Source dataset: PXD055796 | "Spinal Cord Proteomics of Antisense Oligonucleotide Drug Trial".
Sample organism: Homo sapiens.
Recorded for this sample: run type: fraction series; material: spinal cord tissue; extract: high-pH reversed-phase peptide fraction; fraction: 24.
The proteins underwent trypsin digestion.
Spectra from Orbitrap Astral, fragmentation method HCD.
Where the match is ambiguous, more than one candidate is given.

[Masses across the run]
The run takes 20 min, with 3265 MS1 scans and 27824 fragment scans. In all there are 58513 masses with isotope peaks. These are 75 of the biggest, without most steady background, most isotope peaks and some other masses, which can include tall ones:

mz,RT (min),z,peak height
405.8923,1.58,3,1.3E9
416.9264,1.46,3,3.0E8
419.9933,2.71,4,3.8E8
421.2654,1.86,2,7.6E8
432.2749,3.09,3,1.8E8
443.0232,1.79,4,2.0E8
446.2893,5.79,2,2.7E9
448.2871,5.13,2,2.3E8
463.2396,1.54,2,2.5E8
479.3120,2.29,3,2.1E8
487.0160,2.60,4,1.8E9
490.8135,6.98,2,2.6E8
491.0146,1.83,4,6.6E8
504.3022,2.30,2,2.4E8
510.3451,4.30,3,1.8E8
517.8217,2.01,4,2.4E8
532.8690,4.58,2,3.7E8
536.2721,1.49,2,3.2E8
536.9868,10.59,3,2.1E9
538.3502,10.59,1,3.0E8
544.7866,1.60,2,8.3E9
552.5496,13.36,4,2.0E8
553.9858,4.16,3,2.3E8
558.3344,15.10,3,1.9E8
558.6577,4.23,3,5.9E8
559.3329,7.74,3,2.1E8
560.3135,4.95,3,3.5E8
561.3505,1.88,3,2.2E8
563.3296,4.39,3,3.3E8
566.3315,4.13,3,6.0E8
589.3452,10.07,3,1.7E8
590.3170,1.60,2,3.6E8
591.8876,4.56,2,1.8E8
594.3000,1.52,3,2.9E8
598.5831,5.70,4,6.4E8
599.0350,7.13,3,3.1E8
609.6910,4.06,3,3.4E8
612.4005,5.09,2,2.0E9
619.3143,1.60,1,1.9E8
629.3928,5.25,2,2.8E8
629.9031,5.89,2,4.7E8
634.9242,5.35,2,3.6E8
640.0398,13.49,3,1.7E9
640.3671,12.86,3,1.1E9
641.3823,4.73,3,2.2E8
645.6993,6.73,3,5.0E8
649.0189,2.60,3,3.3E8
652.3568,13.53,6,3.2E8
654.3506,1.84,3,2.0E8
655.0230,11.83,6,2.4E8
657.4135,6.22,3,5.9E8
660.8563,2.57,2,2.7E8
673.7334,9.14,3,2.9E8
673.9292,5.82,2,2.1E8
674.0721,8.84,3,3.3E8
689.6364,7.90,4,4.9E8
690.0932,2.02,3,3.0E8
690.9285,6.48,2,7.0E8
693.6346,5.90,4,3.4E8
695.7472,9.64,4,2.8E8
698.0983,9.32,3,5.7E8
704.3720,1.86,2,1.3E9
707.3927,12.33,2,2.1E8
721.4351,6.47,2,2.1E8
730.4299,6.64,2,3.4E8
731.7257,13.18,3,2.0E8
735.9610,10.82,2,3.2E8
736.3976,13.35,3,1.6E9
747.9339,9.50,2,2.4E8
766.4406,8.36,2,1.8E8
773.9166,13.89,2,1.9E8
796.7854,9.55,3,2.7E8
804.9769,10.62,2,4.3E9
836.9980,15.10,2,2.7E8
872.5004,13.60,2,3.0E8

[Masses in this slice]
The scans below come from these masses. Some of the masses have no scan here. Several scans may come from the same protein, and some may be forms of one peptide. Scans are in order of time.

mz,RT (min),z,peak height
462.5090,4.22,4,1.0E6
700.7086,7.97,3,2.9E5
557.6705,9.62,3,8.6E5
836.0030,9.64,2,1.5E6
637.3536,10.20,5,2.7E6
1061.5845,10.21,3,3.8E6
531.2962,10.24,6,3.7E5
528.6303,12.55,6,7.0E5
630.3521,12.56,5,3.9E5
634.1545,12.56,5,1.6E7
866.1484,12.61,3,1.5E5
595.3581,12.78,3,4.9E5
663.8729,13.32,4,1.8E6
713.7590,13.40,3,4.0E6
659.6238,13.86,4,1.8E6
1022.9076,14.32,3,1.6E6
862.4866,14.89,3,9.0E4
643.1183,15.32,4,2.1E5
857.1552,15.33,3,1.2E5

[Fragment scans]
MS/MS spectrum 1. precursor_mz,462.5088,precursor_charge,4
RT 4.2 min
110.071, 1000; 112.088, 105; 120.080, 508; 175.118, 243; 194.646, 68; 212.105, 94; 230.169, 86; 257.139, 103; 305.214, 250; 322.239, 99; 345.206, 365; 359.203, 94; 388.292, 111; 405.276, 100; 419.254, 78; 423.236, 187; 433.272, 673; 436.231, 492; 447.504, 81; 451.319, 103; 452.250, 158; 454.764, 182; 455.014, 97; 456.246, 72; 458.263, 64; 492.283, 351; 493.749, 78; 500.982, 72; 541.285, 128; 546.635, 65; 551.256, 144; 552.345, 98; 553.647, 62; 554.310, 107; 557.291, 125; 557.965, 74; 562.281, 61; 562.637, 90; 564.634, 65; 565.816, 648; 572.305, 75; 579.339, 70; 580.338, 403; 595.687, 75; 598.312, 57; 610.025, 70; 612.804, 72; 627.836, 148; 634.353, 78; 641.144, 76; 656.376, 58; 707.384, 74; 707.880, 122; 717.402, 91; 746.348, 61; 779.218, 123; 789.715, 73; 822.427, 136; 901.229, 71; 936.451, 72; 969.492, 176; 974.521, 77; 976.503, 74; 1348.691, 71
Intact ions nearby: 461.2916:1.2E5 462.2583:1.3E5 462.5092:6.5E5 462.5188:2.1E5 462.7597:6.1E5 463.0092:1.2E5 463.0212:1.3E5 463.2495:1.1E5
Possible peptides:
* (+304.21)-QFHFK(+304.21)DFNR: confident
Source protein: Pterin-4-alpha-carbinolamine dehydratase (PCBD1, P61457)
Peak assignments:
- y1, 175.118
- y3, 436.231
- y4, 551.256
- y5(2+), 492.283
- y6(2+), 565.816
- y7(2+), 634.353
- y7(3+), 423.236
- y8(2+), 707.880
- b1, 433.272
- b2, 580.338
- b3, 717.402
- b3(2+), 359.203
- a1, 405.276
- a2, 552.345
- imm(H), 110.071
- imm(R-17), 112.088
- imm(F), 120.080
- cleaved tag, 305.214

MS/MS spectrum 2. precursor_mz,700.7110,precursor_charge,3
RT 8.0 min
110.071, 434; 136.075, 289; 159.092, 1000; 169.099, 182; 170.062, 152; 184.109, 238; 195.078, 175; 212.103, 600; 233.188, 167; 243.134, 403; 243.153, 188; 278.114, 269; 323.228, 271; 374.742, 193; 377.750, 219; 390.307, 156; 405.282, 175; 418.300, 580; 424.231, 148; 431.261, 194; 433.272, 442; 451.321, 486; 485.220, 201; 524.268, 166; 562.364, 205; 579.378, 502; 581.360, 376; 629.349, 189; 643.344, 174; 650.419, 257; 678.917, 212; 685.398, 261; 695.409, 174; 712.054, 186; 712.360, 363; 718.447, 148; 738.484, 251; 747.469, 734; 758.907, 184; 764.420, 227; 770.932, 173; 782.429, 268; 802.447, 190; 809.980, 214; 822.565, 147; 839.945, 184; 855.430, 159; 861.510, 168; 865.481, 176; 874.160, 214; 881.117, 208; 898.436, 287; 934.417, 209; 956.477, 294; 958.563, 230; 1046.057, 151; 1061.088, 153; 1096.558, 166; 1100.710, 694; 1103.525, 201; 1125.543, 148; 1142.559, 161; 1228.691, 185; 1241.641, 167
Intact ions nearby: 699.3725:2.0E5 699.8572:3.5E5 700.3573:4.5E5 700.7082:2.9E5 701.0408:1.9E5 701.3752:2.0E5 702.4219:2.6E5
Possible peptides:
* (+304.21)-IYNC(+57.02)TWPNPAQK(+304.21): confident
Source protein: Inositol 1,4,5-trisphosphate-gated calcium channel ITPR2 (ITPR2, Q14571)
Peak assignments:
- y1, 451.321
- y2, 579.378
- y3, 650.419
- y4, 747.469
- y5, 861.510
- y5(2+), 431.261
- y6, 958.563
- b1, 418.300
- b2, 581.360
- b3, 695.409
- b4, 855.430
- b5, 956.477
- b6, 1142.559
- b6-17, 1125.543
- a1, 390.307
- imm(Y), 136.075
- imm(W), 159.092

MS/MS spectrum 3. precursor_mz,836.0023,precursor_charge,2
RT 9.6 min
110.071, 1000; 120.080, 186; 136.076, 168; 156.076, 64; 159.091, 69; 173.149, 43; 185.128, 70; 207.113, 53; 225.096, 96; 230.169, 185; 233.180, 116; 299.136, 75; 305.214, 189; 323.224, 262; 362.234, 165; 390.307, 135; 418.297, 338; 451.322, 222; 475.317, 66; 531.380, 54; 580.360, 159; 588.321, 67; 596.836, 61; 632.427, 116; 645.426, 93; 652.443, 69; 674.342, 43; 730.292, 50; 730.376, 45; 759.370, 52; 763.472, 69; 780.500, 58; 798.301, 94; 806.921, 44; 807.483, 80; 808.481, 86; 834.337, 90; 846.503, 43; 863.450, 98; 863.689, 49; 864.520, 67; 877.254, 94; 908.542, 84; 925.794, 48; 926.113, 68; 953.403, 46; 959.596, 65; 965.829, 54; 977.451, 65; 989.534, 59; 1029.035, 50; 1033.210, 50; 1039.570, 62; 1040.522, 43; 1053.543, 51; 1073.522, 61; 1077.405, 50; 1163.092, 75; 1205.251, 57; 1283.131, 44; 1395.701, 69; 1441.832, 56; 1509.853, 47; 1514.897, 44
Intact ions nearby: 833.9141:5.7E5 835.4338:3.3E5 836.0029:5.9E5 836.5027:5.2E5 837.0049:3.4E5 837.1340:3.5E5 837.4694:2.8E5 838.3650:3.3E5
Possible peptides:
* (+304.21)-LITMTINEK(+304.21): confident
Source protein: Neurofibromin (NF1, P21359)
Peak assignments:
- y1, 451.322
- y2, 580.360
- y4, 807.483
- y5, 908.542
- y6, 1039.570
- b1, 418.297
- b2, 531.380
- b3, 632.427
- b4, 763.472
- b5, 864.520
- b5-18, 846.503
- b6-18, 959.596
- a1, 390.307
- cleaved tag, 305.214

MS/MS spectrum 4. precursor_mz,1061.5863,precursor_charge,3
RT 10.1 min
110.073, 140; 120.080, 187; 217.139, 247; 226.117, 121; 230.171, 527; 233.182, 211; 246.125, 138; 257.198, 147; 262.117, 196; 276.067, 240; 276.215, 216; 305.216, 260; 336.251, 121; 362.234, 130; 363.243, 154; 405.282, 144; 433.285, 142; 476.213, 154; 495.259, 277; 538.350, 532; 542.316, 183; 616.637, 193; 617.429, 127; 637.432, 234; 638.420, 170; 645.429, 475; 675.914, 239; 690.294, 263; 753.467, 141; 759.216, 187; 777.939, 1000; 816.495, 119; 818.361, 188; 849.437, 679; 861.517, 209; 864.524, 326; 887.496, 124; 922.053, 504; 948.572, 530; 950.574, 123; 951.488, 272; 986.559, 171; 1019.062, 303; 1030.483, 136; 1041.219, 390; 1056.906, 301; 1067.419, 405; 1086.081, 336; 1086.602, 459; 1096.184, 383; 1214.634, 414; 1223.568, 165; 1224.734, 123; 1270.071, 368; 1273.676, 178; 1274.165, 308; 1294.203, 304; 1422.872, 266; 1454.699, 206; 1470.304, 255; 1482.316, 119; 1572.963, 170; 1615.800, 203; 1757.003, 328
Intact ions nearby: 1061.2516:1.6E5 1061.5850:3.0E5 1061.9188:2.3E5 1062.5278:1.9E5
Possible peptides:
* (+304.21)-GAVLVC(+57.02)DM(+15.99)SSNFLSK(+304.21)PVDVSK(+304.21) picked at isotope +1: possible
Source protein: Phosphoserine aminotransferase (PSAT1, Q9Y617), if the peptide is right
Peak assignments:
- y2, 538.350
- y3, 637.432
- y6, 948.572
- y10(2+), 864.524
- b1, 362.234
- b4, 645.429
- b11, 1454.699
- a2, 405.282
- a4, 617.429
- imm(F), 120.080
- cleaved tag, 305.216

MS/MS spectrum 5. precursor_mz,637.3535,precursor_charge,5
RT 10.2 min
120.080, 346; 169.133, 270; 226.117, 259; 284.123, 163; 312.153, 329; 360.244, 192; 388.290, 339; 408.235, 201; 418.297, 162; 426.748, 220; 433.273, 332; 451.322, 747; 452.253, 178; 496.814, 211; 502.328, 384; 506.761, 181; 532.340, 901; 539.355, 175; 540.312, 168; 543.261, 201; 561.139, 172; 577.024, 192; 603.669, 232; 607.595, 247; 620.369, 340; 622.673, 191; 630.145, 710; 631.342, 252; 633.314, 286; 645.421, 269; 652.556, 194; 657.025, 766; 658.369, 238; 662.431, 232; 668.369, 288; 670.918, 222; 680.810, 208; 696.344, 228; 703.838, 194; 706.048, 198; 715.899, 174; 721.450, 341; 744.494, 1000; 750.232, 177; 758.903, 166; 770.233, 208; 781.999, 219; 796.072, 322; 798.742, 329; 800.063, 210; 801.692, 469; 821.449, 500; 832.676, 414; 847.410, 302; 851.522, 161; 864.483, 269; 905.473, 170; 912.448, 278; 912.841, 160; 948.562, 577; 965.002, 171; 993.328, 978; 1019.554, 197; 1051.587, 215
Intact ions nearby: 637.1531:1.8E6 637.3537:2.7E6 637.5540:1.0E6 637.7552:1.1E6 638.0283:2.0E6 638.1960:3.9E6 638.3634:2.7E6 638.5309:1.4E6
Possible peptides:
* (+304.21)-GAVLVC(+57.02)DM(+15.99)SSNFLSK(+304.21)PVDVSK(+304.21) picked at isotope +1: probable
Source protein: Phosphoserine aminotransferase (PSAT1, Q9Y617)
Peak assignments:
- y1, 451.322
- y5, 851.522
- y6, 948.562
- b2, 433.273
- b3, 532.340
- b4, 645.421
- b5, 744.494
- b7, 1019.554
- y9-18(2+), 781.999
- internal PVD, 312.153
- imm(F), 120.080

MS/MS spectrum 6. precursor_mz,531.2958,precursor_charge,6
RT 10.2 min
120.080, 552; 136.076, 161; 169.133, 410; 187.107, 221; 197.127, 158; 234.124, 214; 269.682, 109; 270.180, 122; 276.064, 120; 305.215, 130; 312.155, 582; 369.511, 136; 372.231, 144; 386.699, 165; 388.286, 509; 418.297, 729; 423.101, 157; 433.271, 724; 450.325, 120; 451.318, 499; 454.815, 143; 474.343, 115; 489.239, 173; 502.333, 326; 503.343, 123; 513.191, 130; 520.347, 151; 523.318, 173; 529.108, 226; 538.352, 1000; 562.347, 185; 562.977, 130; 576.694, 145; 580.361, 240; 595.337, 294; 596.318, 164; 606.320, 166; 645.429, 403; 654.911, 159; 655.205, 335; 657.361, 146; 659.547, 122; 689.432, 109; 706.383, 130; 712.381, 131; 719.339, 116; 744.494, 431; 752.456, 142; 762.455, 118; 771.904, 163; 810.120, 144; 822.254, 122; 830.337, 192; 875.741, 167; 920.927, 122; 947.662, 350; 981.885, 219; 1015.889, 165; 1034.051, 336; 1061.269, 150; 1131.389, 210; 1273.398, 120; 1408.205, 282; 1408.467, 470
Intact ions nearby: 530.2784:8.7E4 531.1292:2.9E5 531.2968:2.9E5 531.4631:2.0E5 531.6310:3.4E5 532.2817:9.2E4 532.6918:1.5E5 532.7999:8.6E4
Possible peptides:
* (+304.21)-GAVLVC(+57.02)DM(+15.99)SSNFLSK(+304.21)PVDVSK(+304.21) picked at isotope +1: likely
* (+304.21)-GAVLVC(+57.02)DMSSNFLSK(+304.21)P(+15.99)VDVSK(+304.21) picked at isotope +1: unlikely
Source protein: Phosphoserine aminotransferase (PSAT1, Q9Y617), if the peptide is right
Peak assignments, assuming the first:
- y1, 451.318
- y2, 538.352
- y2(2+), 269.682
- y4, 752.456
- y10(3+), 576.694
- b2, 433.271
- b4, 645.429
- b5, 744.494
- y2-18, 520.347
- internal PVD, 312.155
- internal C(+57.02)DM(+15.99), 423.101
- imm(F), 120.080
- cleaved tag, 305.215

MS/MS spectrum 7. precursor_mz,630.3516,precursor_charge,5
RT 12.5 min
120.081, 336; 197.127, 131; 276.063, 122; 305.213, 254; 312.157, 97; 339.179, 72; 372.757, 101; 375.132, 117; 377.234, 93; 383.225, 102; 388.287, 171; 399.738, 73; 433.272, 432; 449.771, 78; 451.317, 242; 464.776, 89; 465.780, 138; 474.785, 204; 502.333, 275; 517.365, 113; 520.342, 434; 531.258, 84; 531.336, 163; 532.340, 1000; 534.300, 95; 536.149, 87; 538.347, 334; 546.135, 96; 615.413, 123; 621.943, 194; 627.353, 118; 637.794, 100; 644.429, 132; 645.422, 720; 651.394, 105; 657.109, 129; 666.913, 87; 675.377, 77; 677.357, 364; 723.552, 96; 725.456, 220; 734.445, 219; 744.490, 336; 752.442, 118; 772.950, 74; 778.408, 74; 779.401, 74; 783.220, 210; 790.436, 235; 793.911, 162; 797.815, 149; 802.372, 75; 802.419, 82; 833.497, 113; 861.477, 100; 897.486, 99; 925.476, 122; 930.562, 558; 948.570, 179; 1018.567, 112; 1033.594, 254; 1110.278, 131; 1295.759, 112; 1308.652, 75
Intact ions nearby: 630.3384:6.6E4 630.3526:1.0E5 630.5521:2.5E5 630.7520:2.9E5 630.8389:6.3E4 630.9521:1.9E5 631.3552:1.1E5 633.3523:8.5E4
Possible peptides: no reliable match

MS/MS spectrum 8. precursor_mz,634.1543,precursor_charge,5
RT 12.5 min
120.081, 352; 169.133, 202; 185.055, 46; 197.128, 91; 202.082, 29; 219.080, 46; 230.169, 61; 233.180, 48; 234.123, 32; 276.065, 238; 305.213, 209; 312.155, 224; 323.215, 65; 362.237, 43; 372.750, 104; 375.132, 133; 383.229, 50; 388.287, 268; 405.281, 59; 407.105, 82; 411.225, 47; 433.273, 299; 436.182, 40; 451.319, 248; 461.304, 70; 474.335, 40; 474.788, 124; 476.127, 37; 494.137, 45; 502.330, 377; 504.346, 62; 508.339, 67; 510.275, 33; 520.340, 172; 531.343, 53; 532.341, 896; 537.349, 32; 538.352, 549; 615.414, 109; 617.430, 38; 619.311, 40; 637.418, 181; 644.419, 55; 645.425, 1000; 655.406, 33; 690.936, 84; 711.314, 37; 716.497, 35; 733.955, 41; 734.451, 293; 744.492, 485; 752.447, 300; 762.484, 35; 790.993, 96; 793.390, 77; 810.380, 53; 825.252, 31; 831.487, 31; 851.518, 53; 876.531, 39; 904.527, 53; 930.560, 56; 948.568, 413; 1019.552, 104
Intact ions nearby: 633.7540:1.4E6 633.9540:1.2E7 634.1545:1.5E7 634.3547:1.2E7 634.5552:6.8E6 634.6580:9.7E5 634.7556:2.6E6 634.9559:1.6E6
Possible peptides:
* (+304.21)-GAVLVC(+57.02)DMSSNFLSK(+304.21)PVDVSK(+304.21) picked at isotope +1: confident
Source protein: Phosphoserine aminotransferase (PSAT1, Q9Y617)
Peak assignments:
- y1, 451.319
- y2, 538.352
- y3, 637.418
- y4, 752.447
- y5, 851.518
- y6, 948.568
- y6(2+), 474.788
- y7(2+), 690.936
- y8(2+), 734.451
- y9(2+), 790.993
- b1, 362.237
- b2, 433.273
- b3, 532.341
- b4, 645.425
- b5, 744.492
- b6, 904.527
- b7, 1019.552
- y2-18, 520.340
- y6-18, 930.560
- a2, 405.281
- a3, 504.346
- a4, 617.430
- a5, 716.497
- a6, 876.531
- internal PV-28, 169.133
- internal PV, 197.128
- internal SN, 202.082
- internal MS, 219.080
- internal C(+57.02)D, 276.065
- internal PVD, 312.155
- internal VC(+57.02)D, 375.132
- internal C(+57.02)DM, 407.105
- internal PVDV, 411.225
- internal SSNF, 436.182
- internal C(+57.02)DMS, 494.137
- imm(F), 120.081
- cleaved tag, 305.213

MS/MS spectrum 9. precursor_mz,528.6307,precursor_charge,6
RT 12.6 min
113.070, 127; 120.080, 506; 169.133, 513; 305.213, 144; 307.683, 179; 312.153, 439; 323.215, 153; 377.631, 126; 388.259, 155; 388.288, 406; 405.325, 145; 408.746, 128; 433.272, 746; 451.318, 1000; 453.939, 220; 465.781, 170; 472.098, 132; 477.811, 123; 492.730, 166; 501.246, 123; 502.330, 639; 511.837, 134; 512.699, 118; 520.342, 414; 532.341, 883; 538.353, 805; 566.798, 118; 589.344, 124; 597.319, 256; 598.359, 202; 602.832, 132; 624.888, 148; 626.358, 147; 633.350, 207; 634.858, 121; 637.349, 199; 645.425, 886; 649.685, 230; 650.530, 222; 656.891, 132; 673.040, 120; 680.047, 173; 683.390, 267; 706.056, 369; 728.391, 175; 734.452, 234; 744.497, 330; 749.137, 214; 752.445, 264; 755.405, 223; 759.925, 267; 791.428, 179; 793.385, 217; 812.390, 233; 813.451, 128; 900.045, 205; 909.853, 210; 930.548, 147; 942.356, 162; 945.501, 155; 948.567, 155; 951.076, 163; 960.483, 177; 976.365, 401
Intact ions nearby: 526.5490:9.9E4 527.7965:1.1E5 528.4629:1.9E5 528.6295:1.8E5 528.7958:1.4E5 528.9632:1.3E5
Possible peptides:
* (+304.21)-GAVLVC(+57.02)DMSSNFLSK(+304.21)PVDVSK(+304.21) picked at isotope +1: probable
Source protein: Phosphoserine aminotransferase (PSAT1, Q9Y617)
Peak assignments:
- y1, 451.318
- y2, 538.353
- y4, 752.445
- y6, 948.567
- y8(2+), 734.452
- b2, 433.272
- b3, 532.341
- b4, 645.425
- b5, 744.497
- y2-18, 520.342
- y6-18, 930.548
- y6-18(2+), 465.781
- internal PVD, 312.153
- imm(F), 120.080
- cleaved tag, 305.213

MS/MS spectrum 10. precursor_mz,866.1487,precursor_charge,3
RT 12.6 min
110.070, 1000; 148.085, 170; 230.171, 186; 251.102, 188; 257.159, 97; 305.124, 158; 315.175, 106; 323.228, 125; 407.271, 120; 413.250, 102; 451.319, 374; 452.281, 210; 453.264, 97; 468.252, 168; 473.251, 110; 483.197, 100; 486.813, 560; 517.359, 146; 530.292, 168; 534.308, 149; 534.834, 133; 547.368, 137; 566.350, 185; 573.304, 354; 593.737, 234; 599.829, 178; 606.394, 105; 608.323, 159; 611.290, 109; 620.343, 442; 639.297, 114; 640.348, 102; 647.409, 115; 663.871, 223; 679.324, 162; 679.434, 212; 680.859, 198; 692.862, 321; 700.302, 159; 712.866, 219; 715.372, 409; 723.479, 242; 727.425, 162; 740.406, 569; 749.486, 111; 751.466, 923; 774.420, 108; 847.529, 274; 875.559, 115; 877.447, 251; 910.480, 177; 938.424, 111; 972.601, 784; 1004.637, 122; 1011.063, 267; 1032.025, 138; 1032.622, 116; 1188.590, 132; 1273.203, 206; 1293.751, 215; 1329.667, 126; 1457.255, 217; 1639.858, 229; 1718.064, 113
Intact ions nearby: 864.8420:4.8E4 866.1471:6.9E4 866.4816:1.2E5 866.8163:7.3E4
Possible peptides:
* (+304.21)-FSLVPM(+15.99)EHYSLPPVIDK(+304.21): confident
Source protein: Intermembrane lipid transfer protein VPS13C (VPS13C, Q709C8)
Peak assignments:
- y1, 451.319
- y2, 566.350
- y3, 679.434
- y5, 875.559
- y6, 972.601
- y6(2+), 486.813
- b1, 452.281
- b4, 751.466
- b9(2+), 712.866
- y7-17(2+), 534.834
- a4, 723.479
- imm(H), 110.070

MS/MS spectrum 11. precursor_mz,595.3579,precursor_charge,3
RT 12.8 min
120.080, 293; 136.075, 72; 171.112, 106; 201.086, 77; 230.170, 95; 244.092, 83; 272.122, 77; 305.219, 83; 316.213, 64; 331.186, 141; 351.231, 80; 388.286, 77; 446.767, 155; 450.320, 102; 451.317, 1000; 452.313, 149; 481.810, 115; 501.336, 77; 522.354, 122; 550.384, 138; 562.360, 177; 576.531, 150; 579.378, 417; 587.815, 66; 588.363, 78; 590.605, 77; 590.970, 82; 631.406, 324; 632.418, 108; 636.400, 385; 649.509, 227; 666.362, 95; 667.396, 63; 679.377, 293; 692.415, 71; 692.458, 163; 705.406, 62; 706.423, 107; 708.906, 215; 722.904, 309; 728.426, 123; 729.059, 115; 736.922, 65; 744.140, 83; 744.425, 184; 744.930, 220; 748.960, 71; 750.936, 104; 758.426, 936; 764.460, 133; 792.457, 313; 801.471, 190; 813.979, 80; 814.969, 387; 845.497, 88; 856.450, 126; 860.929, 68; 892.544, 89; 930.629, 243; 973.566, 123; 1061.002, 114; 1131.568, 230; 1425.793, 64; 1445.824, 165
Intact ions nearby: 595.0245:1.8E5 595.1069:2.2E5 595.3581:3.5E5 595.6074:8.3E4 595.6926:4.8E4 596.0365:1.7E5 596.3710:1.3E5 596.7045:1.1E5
Possible peptides:
* (+304.21)-LTC(+57.02)LVAELQK(+304.21) picked at isotope +1: confident
Source protein: FYVE and coiled-coil domain-containing protein 1 (FYCO1, Q9BQS8)
Peak assignments:
- y1, 451.317
- y2, 579.378
- y3, 692.458
- y5, 892.544
- y5(2+), 446.767
- b3, 679.377
- b4, 792.457
- y2-17, 562.360
- b2-18, 501.336
- a4, 764.460

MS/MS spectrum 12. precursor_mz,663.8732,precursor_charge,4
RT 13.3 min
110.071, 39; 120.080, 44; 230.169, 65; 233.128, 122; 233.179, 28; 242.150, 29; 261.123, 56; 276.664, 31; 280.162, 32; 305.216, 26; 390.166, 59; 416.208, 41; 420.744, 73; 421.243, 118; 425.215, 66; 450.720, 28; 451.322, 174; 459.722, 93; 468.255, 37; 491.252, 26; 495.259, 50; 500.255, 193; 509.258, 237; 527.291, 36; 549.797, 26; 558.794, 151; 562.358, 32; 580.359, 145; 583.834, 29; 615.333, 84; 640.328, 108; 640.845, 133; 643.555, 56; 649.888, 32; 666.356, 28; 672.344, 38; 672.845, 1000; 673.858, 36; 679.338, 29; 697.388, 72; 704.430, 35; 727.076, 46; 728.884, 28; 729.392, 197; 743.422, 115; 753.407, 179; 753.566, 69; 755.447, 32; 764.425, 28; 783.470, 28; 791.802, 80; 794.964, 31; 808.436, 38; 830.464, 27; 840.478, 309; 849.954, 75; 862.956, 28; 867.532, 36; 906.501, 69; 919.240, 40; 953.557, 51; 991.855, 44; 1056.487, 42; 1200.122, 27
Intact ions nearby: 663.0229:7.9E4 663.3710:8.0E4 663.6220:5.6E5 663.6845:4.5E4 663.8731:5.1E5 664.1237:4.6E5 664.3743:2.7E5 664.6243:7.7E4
Possible peptides:
* (+304.21)-NM(+15.99)GAHSVVLDLLQIPYEK(+304.21) picked at isotope +1: confident
Source protein: Inositol 1,4,5-trisphosphate-gated calcium channel ITPR2 (ITPR2, Q14571)
Peak assignments:
- y1, 451.322
- y2, 580.359
- y3, 743.422
- y4, 840.478
- y4(2+), 420.744
- y5, 953.557
- y12(2+), 867.532
- b5(2+), 416.208
- b6(2+), 459.722
- b7(2+), 509.258
- b8(2+), 558.794
- b9(2+), 615.333
- b10(2+), 672.845
- b11(2+), 729.392
- b13(2+), 849.954
- b14(2+), 906.501
- y2-18, 562.358
- b6-18(2+), 450.720
- b7-18(2+), 500.255
- internal PY-28, 233.128
- internal LQ, 242.150
- internal PY, 261.123
- internal PYE, 390.166
- imm(H), 110.071
- cleaved tag, 305.216
- y4(2+) isotope, 421.243

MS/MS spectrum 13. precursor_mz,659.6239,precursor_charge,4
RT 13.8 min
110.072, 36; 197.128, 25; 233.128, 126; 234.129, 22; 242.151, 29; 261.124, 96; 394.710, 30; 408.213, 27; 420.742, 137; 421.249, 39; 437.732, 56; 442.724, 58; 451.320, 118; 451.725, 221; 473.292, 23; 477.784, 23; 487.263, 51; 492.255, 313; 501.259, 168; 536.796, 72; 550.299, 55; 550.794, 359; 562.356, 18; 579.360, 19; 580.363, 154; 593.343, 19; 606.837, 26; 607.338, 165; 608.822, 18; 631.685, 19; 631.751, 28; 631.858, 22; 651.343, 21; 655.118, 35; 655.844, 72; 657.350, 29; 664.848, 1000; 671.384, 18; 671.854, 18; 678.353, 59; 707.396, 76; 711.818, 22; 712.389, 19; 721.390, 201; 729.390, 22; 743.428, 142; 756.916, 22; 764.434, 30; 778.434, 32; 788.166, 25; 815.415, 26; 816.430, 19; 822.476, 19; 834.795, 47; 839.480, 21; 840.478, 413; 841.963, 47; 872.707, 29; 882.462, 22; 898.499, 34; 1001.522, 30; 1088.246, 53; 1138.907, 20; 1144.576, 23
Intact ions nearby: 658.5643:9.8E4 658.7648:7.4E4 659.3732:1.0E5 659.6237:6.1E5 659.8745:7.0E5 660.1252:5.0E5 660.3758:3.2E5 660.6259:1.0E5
Possible peptides:
* (+304.21)-NMGAHSVVLDLLQIPYEK(+304.21): confident
Source protein: Inositol 1,4,5-trisphosphate-gated calcium channel ITPR2 (ITPR2, Q14571)
Peak assignments:
- y1, 451.320
- y2, 580.363
- y3, 743.428
- y4, 840.478
- y4(2+), 420.742
- b2, 550.299
- b4, 678.353
- b5, 815.415
- b5(2+), 408.213
- b6(2+), 451.725
- b7, 1001.522
- b7(2+), 501.259
- b8(2+), 550.794
- b9(2+), 607.338
- b10(2+), 664.848
- b11(2+), 721.390
- b13(2+), 841.963
- b14(2+), 898.499
- y2-18, 562.356
- y4-18, 822.476
- b6-18(2+), 442.724
- b7-18(2+), 492.255
- b10-18(2+), 655.844
- b11-18(2+), 712.389
- p-18(4+), 655.118
- internal PY-28, 233.128
- internal LQ, 242.151
- internal PY, 261.124
- imm(H), 110.072
- internal PY-28 isotope, 234.129

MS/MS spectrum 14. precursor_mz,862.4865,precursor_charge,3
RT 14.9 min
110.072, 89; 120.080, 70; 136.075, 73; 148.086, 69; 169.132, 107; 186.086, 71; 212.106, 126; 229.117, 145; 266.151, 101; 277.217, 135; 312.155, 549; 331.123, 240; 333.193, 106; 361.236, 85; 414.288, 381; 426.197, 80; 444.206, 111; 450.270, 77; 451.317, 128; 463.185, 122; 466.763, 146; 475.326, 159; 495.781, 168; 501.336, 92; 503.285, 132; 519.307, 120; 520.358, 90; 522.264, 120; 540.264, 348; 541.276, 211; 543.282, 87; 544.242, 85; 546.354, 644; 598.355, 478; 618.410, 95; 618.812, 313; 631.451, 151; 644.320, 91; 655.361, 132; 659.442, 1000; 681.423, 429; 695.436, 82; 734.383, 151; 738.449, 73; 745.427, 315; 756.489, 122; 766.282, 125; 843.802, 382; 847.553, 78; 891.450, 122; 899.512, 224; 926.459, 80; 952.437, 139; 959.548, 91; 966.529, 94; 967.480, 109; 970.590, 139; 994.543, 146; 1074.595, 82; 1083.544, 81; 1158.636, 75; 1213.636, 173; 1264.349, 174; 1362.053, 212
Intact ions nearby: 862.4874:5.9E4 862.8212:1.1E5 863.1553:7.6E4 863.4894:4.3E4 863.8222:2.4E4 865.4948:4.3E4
Possible peptides:
* (+304.21)-GIAIPVDLDSQVNTLFM(+15.99)K(+304.21): confident
Source protein: Inositol 1,4,5-trisphosphate-gated calcium channel ITPR2 (ITPR2, Q14571)
Peak assignments:
- y1, 451.317
- y2, 598.355
- y3, 745.427
- y5, 959.548
- b2, 475.326
- b3, 546.354
- b4, 659.442
- b5, 756.489
- b7, 970.590
- y3-64, 681.423
- internal PVD, 312.155
- internal DSQ, 331.123
- internal LDSQ, 444.206
- internal PVDLD, 540.264
- imm(F), 120.080

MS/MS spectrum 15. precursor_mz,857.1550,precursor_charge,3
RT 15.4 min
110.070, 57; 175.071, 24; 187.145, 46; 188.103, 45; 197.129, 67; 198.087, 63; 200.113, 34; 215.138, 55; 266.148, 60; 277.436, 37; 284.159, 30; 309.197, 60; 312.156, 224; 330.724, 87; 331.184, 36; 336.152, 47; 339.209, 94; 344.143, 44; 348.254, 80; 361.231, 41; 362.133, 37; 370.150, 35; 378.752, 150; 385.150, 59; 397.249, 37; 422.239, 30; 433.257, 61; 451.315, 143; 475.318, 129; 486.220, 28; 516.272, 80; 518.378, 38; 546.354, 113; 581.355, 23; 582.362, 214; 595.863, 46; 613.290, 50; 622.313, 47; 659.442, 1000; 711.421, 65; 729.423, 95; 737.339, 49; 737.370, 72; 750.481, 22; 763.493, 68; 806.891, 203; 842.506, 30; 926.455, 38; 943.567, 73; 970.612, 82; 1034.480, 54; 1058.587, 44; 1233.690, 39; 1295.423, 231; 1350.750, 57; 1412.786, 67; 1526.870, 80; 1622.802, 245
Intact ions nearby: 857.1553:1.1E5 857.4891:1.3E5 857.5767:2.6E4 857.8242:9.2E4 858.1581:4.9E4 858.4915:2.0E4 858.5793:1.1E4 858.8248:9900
Compared with scan 14, the neutral mass is about 15.99 Da lighter. Recurring here: that scan's b2, b3, b4 and y1. Moved by the same mass: that scan's y2 to 582.362, y3 to 729.423, y5 to 943.567.
Possible peptides:
* (+304.21)-GIAIPVDLDSQVNTLFMK(+304.21): probable
Source protein: Inositol 1,4,5-trisphosphate-gated calcium channel ITPR2 (ITPR2, Q14571)
Peak assignments:
- y1, 451.315
- y2, 582.362
- y3, 729.423
- y4, 842.506
- y5, 943.567
- b2, 475.318
- b3, 546.354
- b4, 659.442
- internal PVD, 312.156
- internal DLD, 344.143

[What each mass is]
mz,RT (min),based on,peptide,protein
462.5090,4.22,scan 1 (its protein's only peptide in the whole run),(+304.21)-QFHFK(+304.21)DFNR,PCBD1 (rests on one peptide)
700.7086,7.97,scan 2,(+304.21)-IYNC(+57.02)TWPNPAQK(+304.21),ITPR2
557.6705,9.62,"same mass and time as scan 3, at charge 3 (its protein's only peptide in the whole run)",(+304.21)-LITMTINEK(+304.21),NF1 (rests on one peptide)
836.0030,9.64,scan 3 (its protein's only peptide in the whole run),(+304.21)-LITMTINEK(+304.21),NF1 (rests on one peptide)
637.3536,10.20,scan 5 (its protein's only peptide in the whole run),(+304.21)-GAVLVC(+57.02)DM(+15.99)SSNFLSK(+304.21)PVDVSK(+304.21) picked at isotope +1,PSAT1 (rests on one peptide)
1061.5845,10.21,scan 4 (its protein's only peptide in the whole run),(+304.21)-GAVLVC(+57.02)DM(+15.99)SSNFLSK(+304.21)PVDVSK(+304.21) picked at isotope +1 (only a guess),"PSAT1, if the peptide is right (rests on one peptide)"
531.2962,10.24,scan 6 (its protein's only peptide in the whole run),(+304.21)-GAVLVC(+57.02)DM(+15.99)SSNFLSK(+304.21)PVDVSK(+304.21) picked at isotope +1 (uncertain),"PSAT1, if the peptide is right (rests on one peptide)"
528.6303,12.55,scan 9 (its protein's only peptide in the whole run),(+304.21)-GAVLVC(+57.02)DMSSNFLSK(+304.21)PVDVSK(+304.21) picked at isotope +1,PSAT1 (rests on one peptide)
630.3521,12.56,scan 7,unlabelled,-
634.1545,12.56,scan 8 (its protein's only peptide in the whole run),(+304.21)-GAVLVC(+57.02)DMSSNFLSK(+304.21)PVDVSK(+304.21) picked at isotope +1,PSAT1 (rests on one peptide)
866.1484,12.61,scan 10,(+304.21)-FSLVPM(+15.99)EHYSLPPVIDK(+304.21),VPS13C
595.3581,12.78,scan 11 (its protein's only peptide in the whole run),(+304.21)-LTC(+57.02)LVAELQK(+304.21) picked at isotope +1,FYCO1 (rests on one peptide)
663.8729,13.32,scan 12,(+304.21)-NM(+15.99)GAHSVVLDLLQIPYEK(+304.21) picked at isotope +1,ITPR2
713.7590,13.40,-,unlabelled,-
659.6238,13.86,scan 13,(+304.21)-NMGAHSVVLDLLQIPYEK(+304.21),ITPR2
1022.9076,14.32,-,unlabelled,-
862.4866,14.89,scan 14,(+304.21)-GIAIPVDLDSQVNTLFM(+15.99)K(+304.21),ITPR2
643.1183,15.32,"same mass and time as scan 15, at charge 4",(+304.21)-GIAIPVDLDSQVNTLFMK(+304.21),ITPR2
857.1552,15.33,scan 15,(+304.21)-GIAIPVDLDSQVNTLFMK(+304.21),ITPR2

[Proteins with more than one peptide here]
- Scans 2, 12, 13, 14 and 15: 3 peptides of Inositol 1,4,5-trisphosphate-gated calcium channel ITPR2 (ITPR2, Q14571). These scans cover residues 1209-1226, 1519-1530 and 1548-1565 of its 2701 residues.